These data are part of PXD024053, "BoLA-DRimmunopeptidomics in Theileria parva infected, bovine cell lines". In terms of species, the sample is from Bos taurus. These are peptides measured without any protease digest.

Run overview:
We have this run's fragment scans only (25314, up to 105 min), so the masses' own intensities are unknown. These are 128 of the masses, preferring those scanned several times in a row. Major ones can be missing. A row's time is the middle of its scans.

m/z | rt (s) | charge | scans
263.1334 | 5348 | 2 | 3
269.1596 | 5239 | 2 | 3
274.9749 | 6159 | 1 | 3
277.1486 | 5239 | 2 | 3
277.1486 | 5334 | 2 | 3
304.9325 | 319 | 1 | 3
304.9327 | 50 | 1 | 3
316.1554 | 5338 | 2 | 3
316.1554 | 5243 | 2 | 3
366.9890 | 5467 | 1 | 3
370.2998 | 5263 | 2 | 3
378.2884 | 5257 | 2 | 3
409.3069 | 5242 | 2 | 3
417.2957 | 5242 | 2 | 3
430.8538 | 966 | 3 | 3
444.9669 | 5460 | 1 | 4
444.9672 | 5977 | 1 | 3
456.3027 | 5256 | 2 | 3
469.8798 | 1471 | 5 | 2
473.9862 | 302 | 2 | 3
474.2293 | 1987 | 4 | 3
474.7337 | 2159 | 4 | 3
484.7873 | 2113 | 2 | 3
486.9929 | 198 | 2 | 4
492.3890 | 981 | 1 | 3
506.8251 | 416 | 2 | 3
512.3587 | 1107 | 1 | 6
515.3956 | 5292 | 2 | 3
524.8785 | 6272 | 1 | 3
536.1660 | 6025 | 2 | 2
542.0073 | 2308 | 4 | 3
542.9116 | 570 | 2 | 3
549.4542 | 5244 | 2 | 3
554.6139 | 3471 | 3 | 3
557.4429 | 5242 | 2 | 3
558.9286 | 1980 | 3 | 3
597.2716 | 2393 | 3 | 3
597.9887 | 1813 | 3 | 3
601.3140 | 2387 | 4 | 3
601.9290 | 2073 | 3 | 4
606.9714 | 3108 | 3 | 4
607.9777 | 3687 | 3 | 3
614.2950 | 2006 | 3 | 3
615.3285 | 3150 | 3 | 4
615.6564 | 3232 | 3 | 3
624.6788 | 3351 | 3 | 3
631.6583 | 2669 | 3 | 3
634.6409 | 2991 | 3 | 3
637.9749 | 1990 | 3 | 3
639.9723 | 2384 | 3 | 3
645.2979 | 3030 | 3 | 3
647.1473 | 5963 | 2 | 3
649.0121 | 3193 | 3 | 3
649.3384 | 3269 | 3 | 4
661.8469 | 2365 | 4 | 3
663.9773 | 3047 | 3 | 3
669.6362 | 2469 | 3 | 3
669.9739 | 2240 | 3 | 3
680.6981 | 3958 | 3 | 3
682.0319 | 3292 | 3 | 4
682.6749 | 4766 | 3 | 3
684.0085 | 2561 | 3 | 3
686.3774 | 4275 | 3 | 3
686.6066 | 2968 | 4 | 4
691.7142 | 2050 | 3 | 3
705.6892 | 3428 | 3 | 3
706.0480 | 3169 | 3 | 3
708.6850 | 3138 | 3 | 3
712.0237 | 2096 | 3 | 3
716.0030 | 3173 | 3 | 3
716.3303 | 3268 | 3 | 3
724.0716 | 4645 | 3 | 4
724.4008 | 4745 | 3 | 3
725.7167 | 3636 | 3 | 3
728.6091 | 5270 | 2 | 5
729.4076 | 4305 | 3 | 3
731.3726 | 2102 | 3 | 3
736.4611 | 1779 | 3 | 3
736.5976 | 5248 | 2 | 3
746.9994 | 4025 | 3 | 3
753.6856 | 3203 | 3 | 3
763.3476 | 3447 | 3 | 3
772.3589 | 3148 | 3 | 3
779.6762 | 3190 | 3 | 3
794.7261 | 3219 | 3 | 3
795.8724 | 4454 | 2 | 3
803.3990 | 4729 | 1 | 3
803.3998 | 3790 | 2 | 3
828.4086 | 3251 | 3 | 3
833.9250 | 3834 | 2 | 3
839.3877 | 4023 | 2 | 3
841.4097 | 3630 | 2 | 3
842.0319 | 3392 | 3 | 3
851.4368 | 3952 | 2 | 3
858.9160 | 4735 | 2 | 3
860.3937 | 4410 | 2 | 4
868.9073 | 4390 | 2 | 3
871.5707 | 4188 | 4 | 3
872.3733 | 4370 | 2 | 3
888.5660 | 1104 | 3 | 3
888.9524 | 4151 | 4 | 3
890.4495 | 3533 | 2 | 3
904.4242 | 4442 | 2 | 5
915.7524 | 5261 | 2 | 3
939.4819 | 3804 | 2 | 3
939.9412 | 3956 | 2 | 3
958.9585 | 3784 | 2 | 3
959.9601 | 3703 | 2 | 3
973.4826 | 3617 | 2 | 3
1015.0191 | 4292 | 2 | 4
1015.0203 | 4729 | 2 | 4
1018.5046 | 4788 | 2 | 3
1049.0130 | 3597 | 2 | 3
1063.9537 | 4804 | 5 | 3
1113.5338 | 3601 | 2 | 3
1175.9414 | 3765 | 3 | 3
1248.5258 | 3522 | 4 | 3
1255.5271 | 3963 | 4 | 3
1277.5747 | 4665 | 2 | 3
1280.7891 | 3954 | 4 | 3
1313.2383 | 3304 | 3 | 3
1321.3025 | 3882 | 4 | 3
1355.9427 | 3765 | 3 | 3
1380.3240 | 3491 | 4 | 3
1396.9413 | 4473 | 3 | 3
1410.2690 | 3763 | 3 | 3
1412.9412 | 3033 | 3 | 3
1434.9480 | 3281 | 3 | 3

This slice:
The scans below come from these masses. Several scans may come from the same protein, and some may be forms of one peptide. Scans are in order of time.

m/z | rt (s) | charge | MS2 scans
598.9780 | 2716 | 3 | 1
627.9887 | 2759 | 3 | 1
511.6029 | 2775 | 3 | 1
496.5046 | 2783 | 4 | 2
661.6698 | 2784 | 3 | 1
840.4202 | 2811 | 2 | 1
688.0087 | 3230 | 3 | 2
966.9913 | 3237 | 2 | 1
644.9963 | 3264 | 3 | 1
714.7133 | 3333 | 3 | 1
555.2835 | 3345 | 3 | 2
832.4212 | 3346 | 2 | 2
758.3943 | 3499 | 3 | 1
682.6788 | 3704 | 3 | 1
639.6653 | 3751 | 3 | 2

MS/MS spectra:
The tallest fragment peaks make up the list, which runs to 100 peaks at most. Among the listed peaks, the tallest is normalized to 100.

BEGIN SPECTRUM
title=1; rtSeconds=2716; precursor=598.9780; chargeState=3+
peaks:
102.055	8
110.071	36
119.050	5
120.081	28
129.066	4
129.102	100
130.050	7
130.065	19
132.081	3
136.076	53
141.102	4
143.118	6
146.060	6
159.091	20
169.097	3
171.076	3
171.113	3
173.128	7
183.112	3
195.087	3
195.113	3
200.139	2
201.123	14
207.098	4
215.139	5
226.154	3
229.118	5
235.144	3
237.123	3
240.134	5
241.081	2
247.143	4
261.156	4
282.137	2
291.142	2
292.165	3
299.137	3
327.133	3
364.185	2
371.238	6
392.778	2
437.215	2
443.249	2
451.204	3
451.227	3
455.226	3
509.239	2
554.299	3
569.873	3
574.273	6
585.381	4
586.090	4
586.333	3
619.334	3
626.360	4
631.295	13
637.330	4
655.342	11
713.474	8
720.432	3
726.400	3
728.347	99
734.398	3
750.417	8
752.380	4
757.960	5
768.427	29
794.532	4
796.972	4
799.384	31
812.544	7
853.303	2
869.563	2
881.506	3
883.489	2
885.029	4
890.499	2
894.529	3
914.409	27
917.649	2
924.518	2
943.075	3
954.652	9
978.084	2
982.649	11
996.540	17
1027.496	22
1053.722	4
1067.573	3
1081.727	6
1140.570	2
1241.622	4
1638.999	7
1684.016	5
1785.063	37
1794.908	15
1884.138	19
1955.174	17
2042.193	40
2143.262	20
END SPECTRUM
Best candidate: KYYVTIIDAPGHRDF
Probability: 99%
Close rivals: none found
What each peak is: y6 728.347 | imm Y 136.076 | imm H 110.071 | y7 799.384 | b6 768.427 | imm F 120.081 | y8 914.409 | y9 1027.496 | b8 996.540 | prec 1794.908 | int. VT 201.123 | y5 631.295 | b5 655.342 | b6-H2O 750.417 | int. VT-CO 173.128 | y4 574.273 | int. ID 229.118 | int. TI 215.139 | b5-H2O 637.330 | int. AP-CO 141.102 | y11 1241.622 | y13^2 752.380 | b4 554.299 | int. VT-H2O 183.112 | int. GH 195.087 | b9 1067.573 | b2 292.165 | int. AP 169.097 | b3 455.226 | int. YY 327.133 | b7 881.506 | int. YY-CO 299.137 | y10 1140.570 | int. YVT 364.185 | y3 437.215 | int. TIID 443.249

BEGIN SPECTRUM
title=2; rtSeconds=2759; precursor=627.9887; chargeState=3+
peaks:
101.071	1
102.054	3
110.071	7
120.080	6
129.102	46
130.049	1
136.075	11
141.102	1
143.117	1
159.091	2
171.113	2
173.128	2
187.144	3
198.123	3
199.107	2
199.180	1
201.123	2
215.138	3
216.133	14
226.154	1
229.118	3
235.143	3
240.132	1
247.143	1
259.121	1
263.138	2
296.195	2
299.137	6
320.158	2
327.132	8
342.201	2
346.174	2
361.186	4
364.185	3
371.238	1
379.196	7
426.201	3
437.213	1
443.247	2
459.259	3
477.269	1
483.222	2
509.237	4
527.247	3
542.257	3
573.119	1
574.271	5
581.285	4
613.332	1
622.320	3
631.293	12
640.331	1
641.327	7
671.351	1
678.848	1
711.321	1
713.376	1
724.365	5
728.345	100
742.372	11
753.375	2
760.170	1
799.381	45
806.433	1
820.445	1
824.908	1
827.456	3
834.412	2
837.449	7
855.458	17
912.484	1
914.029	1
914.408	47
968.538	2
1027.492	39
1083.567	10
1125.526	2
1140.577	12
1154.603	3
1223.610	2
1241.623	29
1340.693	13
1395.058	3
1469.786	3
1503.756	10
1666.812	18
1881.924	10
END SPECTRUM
Relative to scan 1, the neutral mass is about 87.03 Da heavier. The peaks in common include that scan's y4, y5, y6, y7, y8, y9, y10 and y11. Shifted by that mass: scan 1's b2 to 379.196 (b3 here), b3 to 542.257 (b4 here), b4 to 641.327 (b5 here), b5 to 742.372 (b6 here), b6 to 855.458 (b7 here).
Best candidate: SKYYVTIIDAPGHRDF
Probability: 99%
Close rivals: none found
What each peak is: y6 728.345 | y8 914.408 | y7 799.381 | y9 1027.492 | y11 1241.623 | y14 1666.812 | b7 855.458 | b2 216.133 | y12 1340.693 | y10 1140.577 | y5 631.293 | imm Y 136.075 | b6 742.372 | y13 1503.756 | b9 1083.567 | int. YY 327.132 | b7-H2O 837.449 | b3 379.196 | b5 641.327 | imm H 110.071 | imm F 120.080 | int. YY-CO 299.137 | b6-H2O 724.365 | y4 574.271 | b3-H2O 361.186 | b4 542.257 | int. ID 229.118 | int. YYV 426.201 | int. YYVT 527.247 | int. TI 215.138 | b2-H2O 198.123 | int. TI-CO 187.144 | int. YV-CO 235.143 | b10 1154.603 | int. YVT 364.185 | int. TIID 443.247 | b8 968.538 | int. YVT-H2O 346.174 | int. VT 201.123 | int. IID 342.201 | y11-H2O 1223.610 | int. YV 263.138 | int. VT-CO 173.128 | b2-NH3 199.107 | y3 437.213 | y14-H2O^2 824.908 | y6-NH3 711.321 | a5 613.332 | int. YVTI 477.269

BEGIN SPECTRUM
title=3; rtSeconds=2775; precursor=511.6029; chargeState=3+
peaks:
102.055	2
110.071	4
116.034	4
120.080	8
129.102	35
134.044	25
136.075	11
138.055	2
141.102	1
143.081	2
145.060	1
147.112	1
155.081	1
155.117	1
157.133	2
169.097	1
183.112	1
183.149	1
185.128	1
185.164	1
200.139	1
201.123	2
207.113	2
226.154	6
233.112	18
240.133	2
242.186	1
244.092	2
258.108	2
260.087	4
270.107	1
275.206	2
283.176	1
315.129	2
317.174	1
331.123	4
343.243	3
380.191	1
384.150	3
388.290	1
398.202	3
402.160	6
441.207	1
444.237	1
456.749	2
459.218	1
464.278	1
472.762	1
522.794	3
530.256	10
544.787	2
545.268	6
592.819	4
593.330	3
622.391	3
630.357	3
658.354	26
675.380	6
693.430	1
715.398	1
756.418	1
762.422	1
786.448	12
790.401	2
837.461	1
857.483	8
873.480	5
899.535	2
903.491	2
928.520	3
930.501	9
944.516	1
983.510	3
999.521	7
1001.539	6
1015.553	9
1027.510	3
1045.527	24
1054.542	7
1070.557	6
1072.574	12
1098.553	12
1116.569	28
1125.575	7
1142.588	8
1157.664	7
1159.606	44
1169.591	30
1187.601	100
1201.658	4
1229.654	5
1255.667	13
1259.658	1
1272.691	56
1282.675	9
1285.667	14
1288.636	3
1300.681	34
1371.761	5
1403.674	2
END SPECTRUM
Best candidate: DGPKFLKSGDAAIVD
Probability: 99%
Close rivals: none found
What each peak is: b12 1187.601 | a13 1272.691 | a12 1159.606 | b13 1300.681 | b12-H2O 1169.591 | b11 1116.569 | b6 658.354 | y1 134.044 | b10 1045.527 | y2 233.112 | b7 786.448 | b11-H2O 1098.553 | b9 930.501 | b13-H2O 1282.675 | imm F 120.080 | b5 545.268 | int. PK 226.154 | b8 873.480 | y1-H2O 116.034 | int. SGD 260.087 | int. SGDA 331.123 | b4 398.202 | b10-H2O 1027.510 | a6 630.357 | int. GDA 244.092 | int. AI-CO 157.133 | int. GDAA 315.129 | int. DAA 258.108 | int. AA 143.081 | b9-H2O^2 456.749 | int. AI 185.128 | b4-H2O 380.191 | int. GP 155.081 | int. LK 242.186 | a2 145.060 | int. GPK 283.176 | b3 270.107

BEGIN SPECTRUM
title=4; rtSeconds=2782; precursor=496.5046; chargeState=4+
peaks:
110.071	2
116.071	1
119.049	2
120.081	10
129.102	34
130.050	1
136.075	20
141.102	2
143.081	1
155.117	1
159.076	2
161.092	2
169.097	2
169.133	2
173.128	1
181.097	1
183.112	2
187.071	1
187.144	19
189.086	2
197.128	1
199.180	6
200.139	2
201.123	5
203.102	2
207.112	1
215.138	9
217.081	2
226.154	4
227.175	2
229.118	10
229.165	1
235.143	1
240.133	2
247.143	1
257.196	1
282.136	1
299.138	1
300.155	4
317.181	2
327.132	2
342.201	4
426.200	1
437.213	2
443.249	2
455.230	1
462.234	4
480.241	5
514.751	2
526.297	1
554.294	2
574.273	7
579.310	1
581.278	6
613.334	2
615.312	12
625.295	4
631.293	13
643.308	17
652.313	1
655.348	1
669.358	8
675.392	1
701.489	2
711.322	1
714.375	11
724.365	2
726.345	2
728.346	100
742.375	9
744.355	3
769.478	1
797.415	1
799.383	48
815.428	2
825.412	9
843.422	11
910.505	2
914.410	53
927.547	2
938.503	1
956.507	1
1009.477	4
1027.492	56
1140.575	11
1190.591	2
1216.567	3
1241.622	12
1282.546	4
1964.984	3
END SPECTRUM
Relative to scan 2, the neutral mass is about 101.05 Da heavier. Recurring here: scan 2's y4, y5, y6, y7, y8, y9, y10 and y11. Moved by the same mass: that scan's b2 to 317.181 (b3 here), b3 to 480.241 (b4 here), b4 to 643.308 (b5 here), b5 to 742.375 (b6 here), b6 to 843.422 (b7 here).
Best candidate: TSKYYVTIIDAPGHRDF
Probability: 99%
Close rivals: none found
What each peak is: y6 728.346 | y9 1027.492 | y8 914.410 | y7 799.383 | imm Y 136.075 | int. TI-CO 187.144 | b5 643.308 | y5 631.293 | a5 615.312 | y11 1241.622 | y10 1140.575 | b7 843.422 | a6 714.375 | imm F 120.081 | int. ID 229.118 | b7-H2O 825.412 | b6 742.375 | int. TI 215.138 | y4 574.273 | int. II-CO 199.180 | int. VT 201.123 | b4 480.241 | y9-H2O 1009.477 | b4-H2O 462.234 | b3-NH3 300.155 | b5-H2O 625.295 | int. IID 342.201 | b6-H2O 724.365 | y3 437.213 | int. YY 327.132 | b2 189.086 | a2 161.092 | imm H 110.071 | int. AP-CO 141.102 | b3 317.181 | int. II 227.175 | int. DA-CO 159.076 | int. TIID 443.249 | int. AP 169.097 | a7 815.428 | int. VT-H2O 183.112 | int. KYYV 554.294 | int. YY-CO 299.138 | int. YYV 426.200 | y6-NH3 711.322 | b8 956.507 | int. TI-H2O 197.128 | int. KYY 455.230 | b8-H2O 938.503 | b9-H2O^2 526.297 | int. DA 187.071 | int. VT-CO 173.128

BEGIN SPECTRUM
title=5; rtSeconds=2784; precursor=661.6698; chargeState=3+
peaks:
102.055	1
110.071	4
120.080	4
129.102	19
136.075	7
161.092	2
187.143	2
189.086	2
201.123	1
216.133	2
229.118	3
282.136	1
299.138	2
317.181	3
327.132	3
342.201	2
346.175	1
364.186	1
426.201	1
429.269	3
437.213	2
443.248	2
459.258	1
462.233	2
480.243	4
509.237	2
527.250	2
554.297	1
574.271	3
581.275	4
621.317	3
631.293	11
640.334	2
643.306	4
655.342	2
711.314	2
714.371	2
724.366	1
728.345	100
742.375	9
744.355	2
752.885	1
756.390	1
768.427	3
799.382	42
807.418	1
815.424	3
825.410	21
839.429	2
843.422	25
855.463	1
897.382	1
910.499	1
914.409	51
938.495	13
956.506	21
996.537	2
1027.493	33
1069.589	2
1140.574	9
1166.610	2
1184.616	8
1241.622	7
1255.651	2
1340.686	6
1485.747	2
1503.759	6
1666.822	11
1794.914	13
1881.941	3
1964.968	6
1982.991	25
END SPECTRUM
Same neutral mass as scan 4, at another charge and at about the same time. The peaks in common include that scan's y4, y5, y6, y7, y8, y9, y10 and y11.
Best candidate: TSKYYVTIIDAPGHRDF
Probability: 99%
Close rivals: none found
What each peak is: y6 728.345 | y8 914.409 | y7 799.382 | y9 1027.493 | b7 843.422 | prec 1982.991 | b8 956.506 | b7-H2O 825.410 | y15 1794.914 | b8-H2O 938.495 | y14 1666.822 | y5 631.293 | b6 742.375 | y10 1140.574 | b10 1184.616 | imm Y 136.075 | y11 1241.622 | y13 1503.759 | y12 1340.686 | b5 643.306 | imm F 120.080 | b4 480.243 | imm H 110.071 | int. ID 229.118 | y4 574.271 | y16 1881.941 | int. YY 327.132 | a7 815.424 | y11^2 621.317 | b3 317.181 | y13-H2O 1485.747 | int. TIID 443.248 | int. IID 342.201 | int. SK 216.133 | b2 189.086 | y6-NH3 711.314 | a2 161.092 | y3 437.213 | b11 1255.651 | int. YYVT 527.250 | b9 1069.589 | b4-H2O 462.233 | b10-H2O 1166.610 | int. YY-CO 299.138 | int. YYV 426.201 | int. VT 201.123 | b6-H2O 724.366 | int. KYYV 554.297 | int. YVT 364.186 | int. YVT-H2O 346.175 | y8-NH3 897.382

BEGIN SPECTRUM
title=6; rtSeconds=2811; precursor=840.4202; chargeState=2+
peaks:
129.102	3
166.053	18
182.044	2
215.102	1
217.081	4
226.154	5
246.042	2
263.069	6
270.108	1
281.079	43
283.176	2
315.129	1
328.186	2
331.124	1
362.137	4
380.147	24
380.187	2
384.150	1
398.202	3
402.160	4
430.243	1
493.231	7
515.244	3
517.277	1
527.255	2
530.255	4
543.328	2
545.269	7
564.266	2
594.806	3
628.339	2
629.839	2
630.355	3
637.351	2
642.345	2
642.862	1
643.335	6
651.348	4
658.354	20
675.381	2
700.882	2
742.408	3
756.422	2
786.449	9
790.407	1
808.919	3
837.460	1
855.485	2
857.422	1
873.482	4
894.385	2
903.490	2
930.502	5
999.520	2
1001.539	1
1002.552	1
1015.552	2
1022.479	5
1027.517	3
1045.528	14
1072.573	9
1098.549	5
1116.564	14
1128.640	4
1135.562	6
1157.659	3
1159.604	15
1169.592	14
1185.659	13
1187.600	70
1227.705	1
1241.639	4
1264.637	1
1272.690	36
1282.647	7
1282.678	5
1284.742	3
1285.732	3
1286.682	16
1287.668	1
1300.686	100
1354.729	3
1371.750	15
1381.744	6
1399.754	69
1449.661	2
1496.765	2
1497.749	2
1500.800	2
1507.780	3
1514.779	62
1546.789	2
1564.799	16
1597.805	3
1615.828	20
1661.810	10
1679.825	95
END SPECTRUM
Relative to scan 3, the neutral mass is about 147.04 Da heavier. Shared peaks include scan 3's b6, b7, b8, b9, b10, b11, b12 and b13. Shifted by that mass: that scan's y1 to 281.079 (y2 here), y2 to 380.147 (y3 here).
Best candidate: DGPKFLKSGDAAIVDM(ox)
Probability: 99%
Close rivals: none found
What each peak is: b13 1300.686 | prec 1679.825 | b12 1187.600 | b14 1399.754 | b15 1514.779 | y2 281.079 | a13 1272.690 | y3 380.147 | b6 658.354 | y1 166.053 | y15 1564.799 | a14 1371.750 | a12 1159.604 | b11 1116.564 | b12-H2O 1169.592 | b10 1045.528 | b7 786.449 | b5 545.269 | y4 493.231 | y2-H2O 263.069 | b14-H2O 1381.744 | y11 1135.562 | y10 1022.479 | int. PK 226.154 | b13-H2O 1282.678 | b9 930.502 | b11-H2O 1098.549 | y2-CH4SO 217.081 | b8 873.482 | y3-H2O 362.137 | b10-H2O 1027.517 | b4 398.202 | y14 1507.780 | a6 630.355 | y15-CH4SO 1500.800 | b15-NH3 1497.749 | y5 564.266 | b15-H2O 1496.765 | b5-H2O 527.255 | b4-H2O 380.187 | y9 894.385 | y15-H2O 1546.789 | int. GPK 283.176 | int. IVD 328.186 | a5 517.277 | int. GDAA 315.129 | int. VD 215.102 | b3 270.108 | int. SGDA 331.124 | int. GPKF 430.243

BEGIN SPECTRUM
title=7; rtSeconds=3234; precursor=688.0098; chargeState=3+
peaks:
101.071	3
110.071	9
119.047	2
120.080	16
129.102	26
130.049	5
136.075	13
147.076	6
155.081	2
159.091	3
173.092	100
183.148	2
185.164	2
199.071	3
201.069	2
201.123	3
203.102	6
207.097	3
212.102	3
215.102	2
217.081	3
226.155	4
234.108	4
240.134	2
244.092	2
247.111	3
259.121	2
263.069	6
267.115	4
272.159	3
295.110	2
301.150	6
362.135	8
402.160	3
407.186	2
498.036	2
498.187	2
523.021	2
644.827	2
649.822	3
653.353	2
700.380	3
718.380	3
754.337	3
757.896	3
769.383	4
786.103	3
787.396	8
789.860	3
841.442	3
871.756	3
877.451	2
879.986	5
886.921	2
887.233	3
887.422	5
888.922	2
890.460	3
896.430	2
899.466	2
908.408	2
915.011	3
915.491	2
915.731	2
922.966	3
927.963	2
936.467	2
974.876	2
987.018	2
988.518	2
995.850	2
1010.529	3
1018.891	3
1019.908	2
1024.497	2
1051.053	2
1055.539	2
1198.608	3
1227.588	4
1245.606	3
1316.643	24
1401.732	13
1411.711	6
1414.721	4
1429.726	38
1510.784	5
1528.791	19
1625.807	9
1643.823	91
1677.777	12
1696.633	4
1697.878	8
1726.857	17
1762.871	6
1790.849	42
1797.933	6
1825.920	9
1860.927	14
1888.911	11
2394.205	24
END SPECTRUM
Best candidate: EDGPKFLKSGDAAIVDM(ox)VPG
Probability: 90%
Close rivals: none found
What each peak is: y2 173.092 | b16 1643.823 | b17 1790.849 | b14 1429.726 | b13 1316.643 | b15 1528.791 | b17-CH4SO 1726.857 | imm F 120.080 | a14 1401.732 | b16-H2O 1625.807 | b18-CH4SO 1825.920 | b7 787.396 | int. VDM(ox) 362.135 | int. DM(ox) 263.069 | a17 1762.871 | b14-H2O 1411.711 | b15-H2O 1510.784 | b17-NH3^2 887.422 | int. PK 226.155 | b12-H2O 1227.588 | b7-H2O 769.383 | b13-H2O^2 649.822 | y3 272.159 | b12 1245.606 | int. M(ox)V 247.111 | a2 217.081 | y2-H2O 155.081 | b8 915.491 | b18-H2O^2 936.467 | b17-H2O^2 886.921 | int. VD 215.102 | int. GDA 244.092

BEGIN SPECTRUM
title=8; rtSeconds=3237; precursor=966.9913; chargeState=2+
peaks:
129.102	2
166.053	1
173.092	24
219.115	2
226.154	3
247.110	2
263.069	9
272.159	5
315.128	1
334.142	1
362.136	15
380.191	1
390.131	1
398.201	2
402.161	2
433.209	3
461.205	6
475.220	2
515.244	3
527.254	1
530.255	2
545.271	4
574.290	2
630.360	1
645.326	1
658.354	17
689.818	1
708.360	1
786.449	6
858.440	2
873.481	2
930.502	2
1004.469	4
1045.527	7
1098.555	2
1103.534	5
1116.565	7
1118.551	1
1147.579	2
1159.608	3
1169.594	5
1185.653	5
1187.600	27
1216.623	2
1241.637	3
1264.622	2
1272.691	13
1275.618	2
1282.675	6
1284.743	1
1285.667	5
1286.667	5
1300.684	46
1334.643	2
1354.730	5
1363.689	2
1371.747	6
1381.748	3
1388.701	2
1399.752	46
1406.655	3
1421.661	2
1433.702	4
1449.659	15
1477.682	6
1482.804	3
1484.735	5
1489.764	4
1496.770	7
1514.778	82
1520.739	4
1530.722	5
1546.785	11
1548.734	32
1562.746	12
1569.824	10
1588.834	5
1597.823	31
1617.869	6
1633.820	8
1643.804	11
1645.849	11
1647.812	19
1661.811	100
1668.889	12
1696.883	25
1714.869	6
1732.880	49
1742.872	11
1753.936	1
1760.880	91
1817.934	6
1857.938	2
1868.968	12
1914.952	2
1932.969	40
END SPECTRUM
Compared with scan 7, the neutral mass is about 129.04 Da lighter. Recurring here: scan 7's y2 and y3. Shifted by that mass: scan 7's b7 to 658.354 (b6 here), b8 to 786.449 (b7 here), b12 to 1116.565 (b11 here), b13 to 1187.600 (b12 here), b14 to 1300.684 (b13 here).
Best candidate: DGPKFLKSGDAAIVDM(ox)VPG
Probability: 99%
Close rivals: none found
What each peak is: b16 1661.811 | b17 1760.880 | b15 1514.778 | a17 1732.880 | b13 1300.684 | b14 1399.752 | prec 1932.969 | b16-CH4SO 1597.823 | b12 1187.600 | b17-CH4SO 1696.883 | y2 173.092 | b6 658.354 | int. VDM(ox) 362.136 | a13 1272.691 | y16-H2O 1645.849 | b16-H2O 1643.804 | b17-H2O 1742.872 | int. DM(ox) 263.069 | a16 1633.820 | b10 1045.527 | b15-H2O 1496.770 | b11 1116.565 | y18 1817.934 | int. VDM(ox)V 461.205 | b13-H2O 1282.675 | b7 786.449 | b12-H2O 1169.594 | y3 272.159 | b5 545.271 | b14-H2O 1381.748 | a12 1159.608 | int. PK 226.154 | b4 398.201 | int. M(ox)V-CO 219.115 | b11-H2O 1098.555 | int. M(ox)V 247.110 | y14 1388.701 | b8 873.481 | int. IVDM(ox) 475.220 | b9 930.502 | y13 1275.618 | b18 1857.938 | y18-CH4SO 1753.936 | b4-H2O 380.191 | int. GDAA 315.128 | a6 630.360 | b5-H2O 527.254

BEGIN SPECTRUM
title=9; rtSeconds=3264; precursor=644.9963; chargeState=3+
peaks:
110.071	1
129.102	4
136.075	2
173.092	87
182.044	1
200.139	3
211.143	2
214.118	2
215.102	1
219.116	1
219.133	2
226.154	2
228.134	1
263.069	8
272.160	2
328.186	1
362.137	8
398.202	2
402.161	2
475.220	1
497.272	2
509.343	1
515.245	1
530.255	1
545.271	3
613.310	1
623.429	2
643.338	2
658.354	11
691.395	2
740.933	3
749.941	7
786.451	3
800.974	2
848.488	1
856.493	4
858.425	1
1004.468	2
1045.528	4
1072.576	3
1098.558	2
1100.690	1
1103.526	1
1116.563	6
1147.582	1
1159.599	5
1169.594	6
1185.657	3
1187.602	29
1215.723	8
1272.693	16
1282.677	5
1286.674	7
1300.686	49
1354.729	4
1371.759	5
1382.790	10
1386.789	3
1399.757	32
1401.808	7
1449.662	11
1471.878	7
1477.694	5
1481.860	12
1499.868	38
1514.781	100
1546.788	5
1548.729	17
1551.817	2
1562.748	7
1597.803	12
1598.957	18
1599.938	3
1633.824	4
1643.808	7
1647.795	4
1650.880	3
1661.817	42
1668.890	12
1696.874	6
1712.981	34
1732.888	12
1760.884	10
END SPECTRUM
Same neutral mass as scan 8, at another charge and at about the same time. The peaks in common include that scan's b12, b13, b14, b15, b16, b17, y2 and y3.
Best candidate: DGPKFLKSGDAAIVDM(ox)VPG
Probability: 99%
Close rivals: none found
What each peak is: b15 1514.781 | y2 173.092 | b13 1300.686 | b16 1661.817 | b14 1399.757 | b12 1187.602 | a13 1272.693 | a17 1732.888 | b6 658.354 | b17 1760.884 | int. VDM(ox) 362.137 | int. DM(ox) 263.069 | b16-H2O 1643.808 | b11 1116.563 | b12-H2O 1169.594 | a14 1371.759 | b13-H2O 1282.677 | a16 1633.824 | b10 1045.528 | b7 786.451 | b5 545.271 | y3 272.160 | b11-H2O 1098.558 | int. PK 226.154 | b4 398.202 | int. IVDM(ox) 475.220 | int. VD 215.102 | int. IVD 328.186

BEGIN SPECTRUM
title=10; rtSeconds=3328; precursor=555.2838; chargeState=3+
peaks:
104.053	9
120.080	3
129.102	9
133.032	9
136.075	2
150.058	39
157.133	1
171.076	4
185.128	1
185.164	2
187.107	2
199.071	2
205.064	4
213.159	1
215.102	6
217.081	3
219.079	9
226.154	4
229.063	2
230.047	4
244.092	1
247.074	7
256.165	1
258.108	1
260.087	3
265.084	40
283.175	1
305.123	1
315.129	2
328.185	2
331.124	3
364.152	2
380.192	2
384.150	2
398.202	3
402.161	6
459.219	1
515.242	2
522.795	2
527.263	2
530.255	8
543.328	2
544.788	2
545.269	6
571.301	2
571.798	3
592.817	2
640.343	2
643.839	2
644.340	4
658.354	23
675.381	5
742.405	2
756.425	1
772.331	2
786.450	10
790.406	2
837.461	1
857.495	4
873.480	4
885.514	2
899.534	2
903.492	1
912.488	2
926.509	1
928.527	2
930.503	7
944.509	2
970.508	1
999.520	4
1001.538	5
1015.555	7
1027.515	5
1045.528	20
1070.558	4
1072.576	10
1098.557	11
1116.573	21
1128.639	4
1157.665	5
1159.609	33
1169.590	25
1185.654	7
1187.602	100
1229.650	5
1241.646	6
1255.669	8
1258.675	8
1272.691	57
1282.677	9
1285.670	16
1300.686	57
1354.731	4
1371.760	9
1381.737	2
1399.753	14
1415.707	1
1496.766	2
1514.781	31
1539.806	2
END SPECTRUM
Compared with scan 6, this peptide measures about 16.00 Da lighter. Shared peaks include that scan's b8, b9, b10, b11, b12, b13, b14 and b15. Moved by the same mass: scan 6's y1 to 150.058, y2 to 265.084, y3 to 364.152.
Best candidate: DGPKFLKSGDAAIVDM
Probability: 99%
Close rivals: none found
What each peak is: b12 1187.602 | a13 1272.691 | b13 1300.686 | y2 265.084 | y1 150.058 | a12 1159.609 | b15 1514.781 | b12-H2O 1169.590 | b6 658.354 | b11 1116.573 | b10 1045.528 | b14 1399.753 | b11-H2O 1098.557 | b7 786.450 | a14 1371.760 | imm M 104.053 | b13-H2O 1282.677 | b9 930.503 | y2-H2O 247.074 | int. VD 215.102 | b5 545.269 | b10-H2O 1027.515 | b8 873.480 | int. PK 226.154 | int. SGD 260.087 | imm F 120.080 | int. SGDA 331.124 | b4 398.202 | b6-H2O 640.343 | b9-H2O 912.488 | b14-H2O 1381.737 | int. GDAA 315.129 | int. IVD 328.185 | y3 364.152 | b5-H2O 527.263 | b4-H2O 380.192 | int. IV-CO 185.164 | int. VD-CO 187.107 | b15-H2O 1496.766 | int. AI-CO 157.133 | int. AI 185.128 | int. GDA 244.092 | int. GPK 283.175 | int. IV 213.159 | int. DAA 258.108 | int. AAI 256.165

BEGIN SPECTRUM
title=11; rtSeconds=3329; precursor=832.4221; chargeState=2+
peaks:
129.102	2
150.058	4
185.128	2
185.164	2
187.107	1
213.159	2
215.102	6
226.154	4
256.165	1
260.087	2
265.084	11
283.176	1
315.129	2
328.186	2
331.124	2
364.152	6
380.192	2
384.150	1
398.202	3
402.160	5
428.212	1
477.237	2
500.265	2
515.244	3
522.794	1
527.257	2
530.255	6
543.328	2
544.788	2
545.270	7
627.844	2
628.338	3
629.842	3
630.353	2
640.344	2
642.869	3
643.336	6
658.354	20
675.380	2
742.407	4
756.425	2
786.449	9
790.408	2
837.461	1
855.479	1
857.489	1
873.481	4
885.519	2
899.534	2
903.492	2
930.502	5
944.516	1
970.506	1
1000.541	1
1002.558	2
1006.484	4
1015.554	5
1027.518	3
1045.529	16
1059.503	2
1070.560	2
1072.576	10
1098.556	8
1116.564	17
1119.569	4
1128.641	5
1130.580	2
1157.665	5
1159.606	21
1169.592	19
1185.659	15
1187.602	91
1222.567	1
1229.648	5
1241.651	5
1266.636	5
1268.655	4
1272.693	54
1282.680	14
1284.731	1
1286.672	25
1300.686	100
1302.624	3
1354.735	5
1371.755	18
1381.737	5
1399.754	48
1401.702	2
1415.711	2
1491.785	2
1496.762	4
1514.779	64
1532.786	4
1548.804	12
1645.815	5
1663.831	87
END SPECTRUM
Same neutral mass as scan 10, in a different charge state and at about the same time. The peaks in common include that scan's b11, b12, b13, b14, b15, y1, y2 and y3.
Best candidate: DGPKFLKSGDAAIVDM
Probability: 99%
Close rivals: none found
What each peak is: b13 1300.686 | b12 1187.602 | prec 1663.831 | b15 1514.779 | a13 1272.693 | b14 1399.754 | a12 1159.606 | b6 658.354 | b12-H2O 1169.592 | a14 1371.755 | b11 1116.564 | b10 1045.529 | b13-H2O 1282.680 | y15 1548.804 | y2 265.084 | b7 786.449 | b11-H2O 1098.556 | b5 545.270 | int. VD 215.102 | y3 364.152 | y12 1266.636 | b9 930.502 | b14-H2O 1381.737 | b8 873.481 | y11 1119.569 | y10 1006.484 | int. PK 226.154 | b15-H2O 1496.762 | y1 150.058 | b10-H2O 1027.518 | b4 398.202 | int. IV 213.159 | int. IVD 328.186 | y14 1491.785 | y4 477.237 | int. IV-CO 185.164 | b4-H2O 380.192 | int. SGDA 331.124 | int. AI 185.128 | b5-H2O 527.257 | b6-H2O 640.344 | int. GDAA 315.129 | int. SGD 260.087 | int. AAI 256.165 | int. GPK 283.176 | int. VD-CO 187.107

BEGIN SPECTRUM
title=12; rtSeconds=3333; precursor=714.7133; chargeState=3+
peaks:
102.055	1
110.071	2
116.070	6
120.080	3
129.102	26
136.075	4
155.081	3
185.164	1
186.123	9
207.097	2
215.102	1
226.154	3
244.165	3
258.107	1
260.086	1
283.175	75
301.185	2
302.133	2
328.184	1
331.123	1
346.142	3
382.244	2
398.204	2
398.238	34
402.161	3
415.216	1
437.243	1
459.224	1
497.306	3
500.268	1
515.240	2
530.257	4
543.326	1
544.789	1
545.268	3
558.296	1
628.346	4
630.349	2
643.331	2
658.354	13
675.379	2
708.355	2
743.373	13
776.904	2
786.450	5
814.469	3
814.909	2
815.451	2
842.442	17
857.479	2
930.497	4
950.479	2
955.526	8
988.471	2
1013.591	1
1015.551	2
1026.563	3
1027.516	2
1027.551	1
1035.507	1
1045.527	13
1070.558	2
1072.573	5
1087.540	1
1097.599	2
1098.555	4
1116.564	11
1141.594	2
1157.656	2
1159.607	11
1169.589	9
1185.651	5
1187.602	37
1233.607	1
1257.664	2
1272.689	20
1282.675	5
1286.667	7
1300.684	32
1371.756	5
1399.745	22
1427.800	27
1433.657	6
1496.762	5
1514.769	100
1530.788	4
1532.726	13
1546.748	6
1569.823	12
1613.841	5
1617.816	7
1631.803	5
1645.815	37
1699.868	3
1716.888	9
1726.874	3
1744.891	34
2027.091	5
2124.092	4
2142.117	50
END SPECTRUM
Relative to scan 11, this peptide measures about 478.29 Da heavier. Shared peaks include scan 11's b7, b9, b10, b11, b12, b13, b14 and b15. Moved by the same mass: that scan's y1 to 628.346 (y6 here), y2 to 743.373 (y7 here), y3 to 842.442 (y8 here), y4 to 955.526 (y9 here).
Best candidate: DGPKFLKSGDAAIVDMVPGKP
Probability: 99%
Close rivals: none found
What each peak is: b15 1514.769 | y3-H2O 283.175 | prec 2142.117 | b12 1187.602 | b16 1645.815 | y4 398.238 | b17 1744.891 | b13 1300.684 | b14 1399.745 | a13 1272.689 | y8 842.442 | b6 658.354 | y7 743.373 | b10 1045.527 | b11 1116.564 | a12 1159.607 | int. GK 186.123 | b12-H2O 1169.589 | a17 1716.888 | y9 955.526 | a16 1617.816 | y1 116.070 | b7 786.450 | b15-H2O 1496.762 | a14 1371.756 | b13-H2O 1282.675 | b9 930.497 | b11-H2O 1098.555 | y6 628.346 | imm F 120.080 | b5 545.268 | b17-H2O 1726.874 | y10 1026.563 | int. GP 155.081 | int. VDM 346.142 | y2-H2O 226.154 | y5 497.306 | y2 244.165 | int. VPGK 382.244 | y3 301.185 | b4 398.204 | b10-H2O 1027.516 | y11 1097.599 | int. SGD 260.086 | int. IVDM 459.224 | int. IVD 328.184 | b8^2 437.243 | int. VD 215.102 | int. SGDA 331.123 | int. DAA 258.107

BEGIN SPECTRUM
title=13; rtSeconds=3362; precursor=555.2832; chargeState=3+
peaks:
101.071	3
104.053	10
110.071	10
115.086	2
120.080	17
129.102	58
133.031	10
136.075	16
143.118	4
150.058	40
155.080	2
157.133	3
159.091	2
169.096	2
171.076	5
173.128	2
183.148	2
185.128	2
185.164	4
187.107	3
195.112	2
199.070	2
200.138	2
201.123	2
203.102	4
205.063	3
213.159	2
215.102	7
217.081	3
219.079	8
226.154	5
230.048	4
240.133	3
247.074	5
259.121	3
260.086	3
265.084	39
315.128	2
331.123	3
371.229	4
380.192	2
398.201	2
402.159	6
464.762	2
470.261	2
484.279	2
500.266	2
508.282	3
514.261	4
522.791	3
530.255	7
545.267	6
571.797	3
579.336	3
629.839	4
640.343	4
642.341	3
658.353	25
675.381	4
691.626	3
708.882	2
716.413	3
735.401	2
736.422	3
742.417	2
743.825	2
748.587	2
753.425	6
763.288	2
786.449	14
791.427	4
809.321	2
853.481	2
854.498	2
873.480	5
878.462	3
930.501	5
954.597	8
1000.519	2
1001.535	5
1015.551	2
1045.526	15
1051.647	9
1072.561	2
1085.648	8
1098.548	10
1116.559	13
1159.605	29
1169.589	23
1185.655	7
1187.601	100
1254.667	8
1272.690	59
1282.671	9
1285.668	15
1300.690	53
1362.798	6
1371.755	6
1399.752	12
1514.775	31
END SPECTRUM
Same precursor as scan 10. Recurring here: scan 10's b10, b11, b12, b13, b14, b15, y1 and y2.
Best candidate: DGPKFLKSGDAAIVDM
Probability: 99%
Close rivals: none found
What each peak is: b12 1187.601 | a13 1272.690 | b13 1300.690 | y1 150.058 | y2 265.084 | b15 1514.775 | a12 1159.605 | b6 658.353 | b12-H2O 1169.589 | imm F 120.080 | b10 1045.526 | b7 786.449 | b11 1116.559 | b14 1399.752 | b11-H2O 1098.548 | imm M 104.053 | b13-H2O 1282.671 | int. VD 215.102 | a14 1371.755 | b5 545.267 | b9 930.501 | int. PK 226.154 | b8 873.480 | y2-H2O 247.074 | int. IV-CO 185.164 | b6-H2O 640.343 | b10-H2O^2 514.261 | int. AI-CO 157.133 | int. VD-CO 187.107 | int. SGDA 331.123 | int. SGD 260.086 | int. GDAA 315.128 | int. IV 213.159 | int. AI 185.128 | int. GP 155.080 | b4 398.201 | b4-H2O 380.192

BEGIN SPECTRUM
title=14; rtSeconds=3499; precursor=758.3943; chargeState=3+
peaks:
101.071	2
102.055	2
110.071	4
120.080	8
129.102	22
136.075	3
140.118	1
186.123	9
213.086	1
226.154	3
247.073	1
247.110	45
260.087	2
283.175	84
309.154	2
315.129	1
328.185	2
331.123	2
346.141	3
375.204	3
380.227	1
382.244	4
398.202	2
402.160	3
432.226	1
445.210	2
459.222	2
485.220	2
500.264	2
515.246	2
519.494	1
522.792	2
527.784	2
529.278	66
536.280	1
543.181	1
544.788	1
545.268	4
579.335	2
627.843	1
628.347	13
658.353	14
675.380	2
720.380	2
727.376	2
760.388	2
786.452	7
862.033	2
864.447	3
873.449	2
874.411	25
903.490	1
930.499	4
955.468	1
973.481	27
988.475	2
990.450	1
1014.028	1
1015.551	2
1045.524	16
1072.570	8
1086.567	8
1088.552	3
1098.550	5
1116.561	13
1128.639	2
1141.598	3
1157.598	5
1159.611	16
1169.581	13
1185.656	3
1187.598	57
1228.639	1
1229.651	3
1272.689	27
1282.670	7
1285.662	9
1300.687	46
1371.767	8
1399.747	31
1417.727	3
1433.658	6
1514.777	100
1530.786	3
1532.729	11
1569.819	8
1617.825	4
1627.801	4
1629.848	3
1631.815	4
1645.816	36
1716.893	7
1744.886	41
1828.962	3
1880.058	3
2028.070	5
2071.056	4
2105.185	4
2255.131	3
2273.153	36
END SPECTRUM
Relative to scan 12, this peptide measures about 131.04 Da heavier. Shared peaks include that scan's b10, b11, b12, b13, b14, b15, b16 and b17. Moved by the same mass: that scan's y1 to 247.110 (y2 here), y2 to 375.204 (y3 here), y3 to 432.226 (y4 here), y4 to 529.278 (y5 here), y5 to 628.347 (y6 here).
Best candidate: DGPKFLKSGDAAIVDMVPGKPM
Probability: 99%
Close rivals: none found
What each peak is: b15 1514.777 | int. GPK 283.175 | y5 529.278 | b12 1187.598 | b13 1300.687 | y2 247.110 | b17 1744.886 | b16 1645.816 | prec 2273.153 | b14 1399.747 | a13 1272.689 | y9 973.481 | y8 874.411 | a12 1159.611 | b10 1045.524 | b6 658.353 | b11 1116.561 | b12-H2O 1169.581 | y6 628.347 | int. GK 186.123 | imm F 120.080 | y10 1086.567 | b7 786.452 | a17 1716.893 | b13-H2O 1282.670 | b11-H2O 1098.550 | y11 1157.598 | b16-H2O 1627.801 | int. VPGK 382.244 | b5 545.268 | a16 1617.825 | b9 930.499 | int. VDM 346.141 | int. PK 226.154 | y3 375.204 | b4 398.202 | int. SGDA 331.123 | int. SGD 260.087 | int. VDMV 445.210 | int. IVD 328.185 | int. IVDM 459.222 | y9-H2O 955.468 | b20^2 1014.028 | int. GDAA 315.129 | int. DM 247.073 | y4 432.226 | y12 1228.639 | int. PGKP 380.227

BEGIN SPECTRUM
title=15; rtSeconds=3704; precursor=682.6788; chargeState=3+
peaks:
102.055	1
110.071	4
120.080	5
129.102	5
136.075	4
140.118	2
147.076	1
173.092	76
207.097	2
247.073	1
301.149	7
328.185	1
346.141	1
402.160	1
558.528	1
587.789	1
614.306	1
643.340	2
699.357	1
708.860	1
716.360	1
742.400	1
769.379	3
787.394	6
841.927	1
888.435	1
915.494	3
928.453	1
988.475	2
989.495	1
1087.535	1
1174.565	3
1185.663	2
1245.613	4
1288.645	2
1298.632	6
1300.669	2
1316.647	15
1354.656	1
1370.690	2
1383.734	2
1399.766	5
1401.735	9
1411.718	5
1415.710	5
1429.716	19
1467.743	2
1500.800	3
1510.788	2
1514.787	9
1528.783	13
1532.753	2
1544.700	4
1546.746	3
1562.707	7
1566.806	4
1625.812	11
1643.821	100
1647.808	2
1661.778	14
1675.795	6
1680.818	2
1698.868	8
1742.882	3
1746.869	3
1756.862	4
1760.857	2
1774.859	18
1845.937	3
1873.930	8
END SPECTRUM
Compared with scan 7, this peptide measures about 15.99 Da lighter. Shared peaks include that scan's b7, b8, b12, b13, b14, b15, b16 and y2. Shifted by that mass: that scan's b17 to 1774.859.
Best candidate: EDGPKFLKSGDAAIVDMVPG
Probability: 99%
Close rivals: none found
What each peak is: b16 1643.821 | y2 173.092 | b14 1429.716 | b17 1774.859 | b13 1316.647 | b15 1528.783 | b16-H2O 1625.812 | a14 1401.735 | b18 1873.930 | b13-H2O 1298.632 | b7 787.394 | b14-H2O 1411.718 | imm F 120.080 | b12 1245.613 | b17-H2O 1756.862 | a17 1746.869 | a18 1845.937 | a15 1500.800 | b8 915.494 | b7-H2O 769.379 | b11 1174.565 | b15-H2O 1510.788 | a13 1288.645 | int. IVD 328.185 | b18-H2O^2 928.453 | int. DM 247.073 | b12-H2O^2 614.306 | int. VDM 346.141 | b11^2 587.789 | a1 102.055

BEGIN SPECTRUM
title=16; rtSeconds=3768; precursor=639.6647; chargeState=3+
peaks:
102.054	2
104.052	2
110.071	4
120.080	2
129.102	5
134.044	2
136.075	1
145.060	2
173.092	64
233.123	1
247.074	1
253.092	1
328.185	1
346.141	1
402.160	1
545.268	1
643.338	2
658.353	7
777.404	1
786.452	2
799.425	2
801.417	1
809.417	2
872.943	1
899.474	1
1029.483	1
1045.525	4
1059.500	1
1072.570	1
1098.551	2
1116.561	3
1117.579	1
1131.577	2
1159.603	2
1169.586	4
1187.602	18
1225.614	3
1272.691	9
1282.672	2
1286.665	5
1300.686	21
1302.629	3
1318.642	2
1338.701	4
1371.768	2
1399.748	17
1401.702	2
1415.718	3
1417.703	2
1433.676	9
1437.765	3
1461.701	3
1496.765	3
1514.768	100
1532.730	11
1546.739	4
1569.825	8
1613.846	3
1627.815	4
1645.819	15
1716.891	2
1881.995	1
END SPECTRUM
Compared with scan 9, this peptide measures about 15.99 Da lighter. The peaks in common include scan 9's b7, b10, b11, b12, b13, b14, b15 and y2. Shifted by that mass: scan 9's b16 to 1645.819.
Best candidate: DGPKFLKSGDAAIVDMVPG
Probability: 99%
Close rivals: none found
What each peak is: b15 1514.768 | y2 173.092 | b13 1300.686 | b12 1187.602 | b14 1399.748 | b16 1645.819 | a13 1272.691 | b6 658.353 | b16-H2O 1627.815 | b12-H2O 1169.586 | b10 1045.525 | b15-H2O 1496.765 | b11 1116.561 | b13-H2O 1282.672 | imm F 120.080 | imm M 104.052 | a12 1159.603 | b7 786.452 | a2 145.060 | b11-H2O 1098.551 | b5 545.268 | int. IVD 328.185 | int. VDM 346.141 | b17^2 872.943 | int. DM 247.074 | y8 801.417

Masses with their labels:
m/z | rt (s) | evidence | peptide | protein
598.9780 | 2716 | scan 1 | KYYVTIIDAPGHRDF | EEF1A1
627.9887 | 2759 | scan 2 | SKYYVTIIDAPGHRDF | EEF1A1
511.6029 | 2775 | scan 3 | DGPKFLKSGDAAIVD | EEF1A1
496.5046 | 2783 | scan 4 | TSKYYVTIIDAPGHRDF | EEF1A1
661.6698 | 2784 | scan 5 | TSKYYVTIIDAPGHRDF | EEF1A1
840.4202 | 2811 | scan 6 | DGPKFLKSGDAAIVDM(ox) | EEF1A1
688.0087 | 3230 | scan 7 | EDGPKFLKSGDAAIVDM(ox)VPG | EEF1A1
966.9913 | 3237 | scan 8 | DGPKFLKSGDAAIVDM(ox)VPG | EEF1A1
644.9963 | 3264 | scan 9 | DGPKFLKSGDAAIVDM(ox)VPG | EEF1A1
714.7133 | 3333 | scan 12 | DGPKFLKSGDAAIVDMVPGKP | EEF1A1
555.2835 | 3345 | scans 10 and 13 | DGPKFLKSGDAAIVDM | EEF1A1
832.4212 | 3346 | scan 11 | DGPKFLKSGDAAIVDM | EEF1A1
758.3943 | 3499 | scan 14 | DGPKFLKSGDAAIVDMVPGKPM | EEF1A1
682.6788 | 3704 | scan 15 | EDGPKFLKSGDAAIVDMVPG | EEF1A1
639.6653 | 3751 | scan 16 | DGPKFLKSGDAAIVDMVPG | EEF1A1

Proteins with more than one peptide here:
- Scans 1, 2, 3, 4, 5, 6, 7, 8, 9, 10, 11, 12, 13, 14, 15 and 16: 9 peptides of Elongation factor 1-alpha 1 (EEF1A1, P68103). These scans cover residues 82-98 and 388-410 of its 462 residues.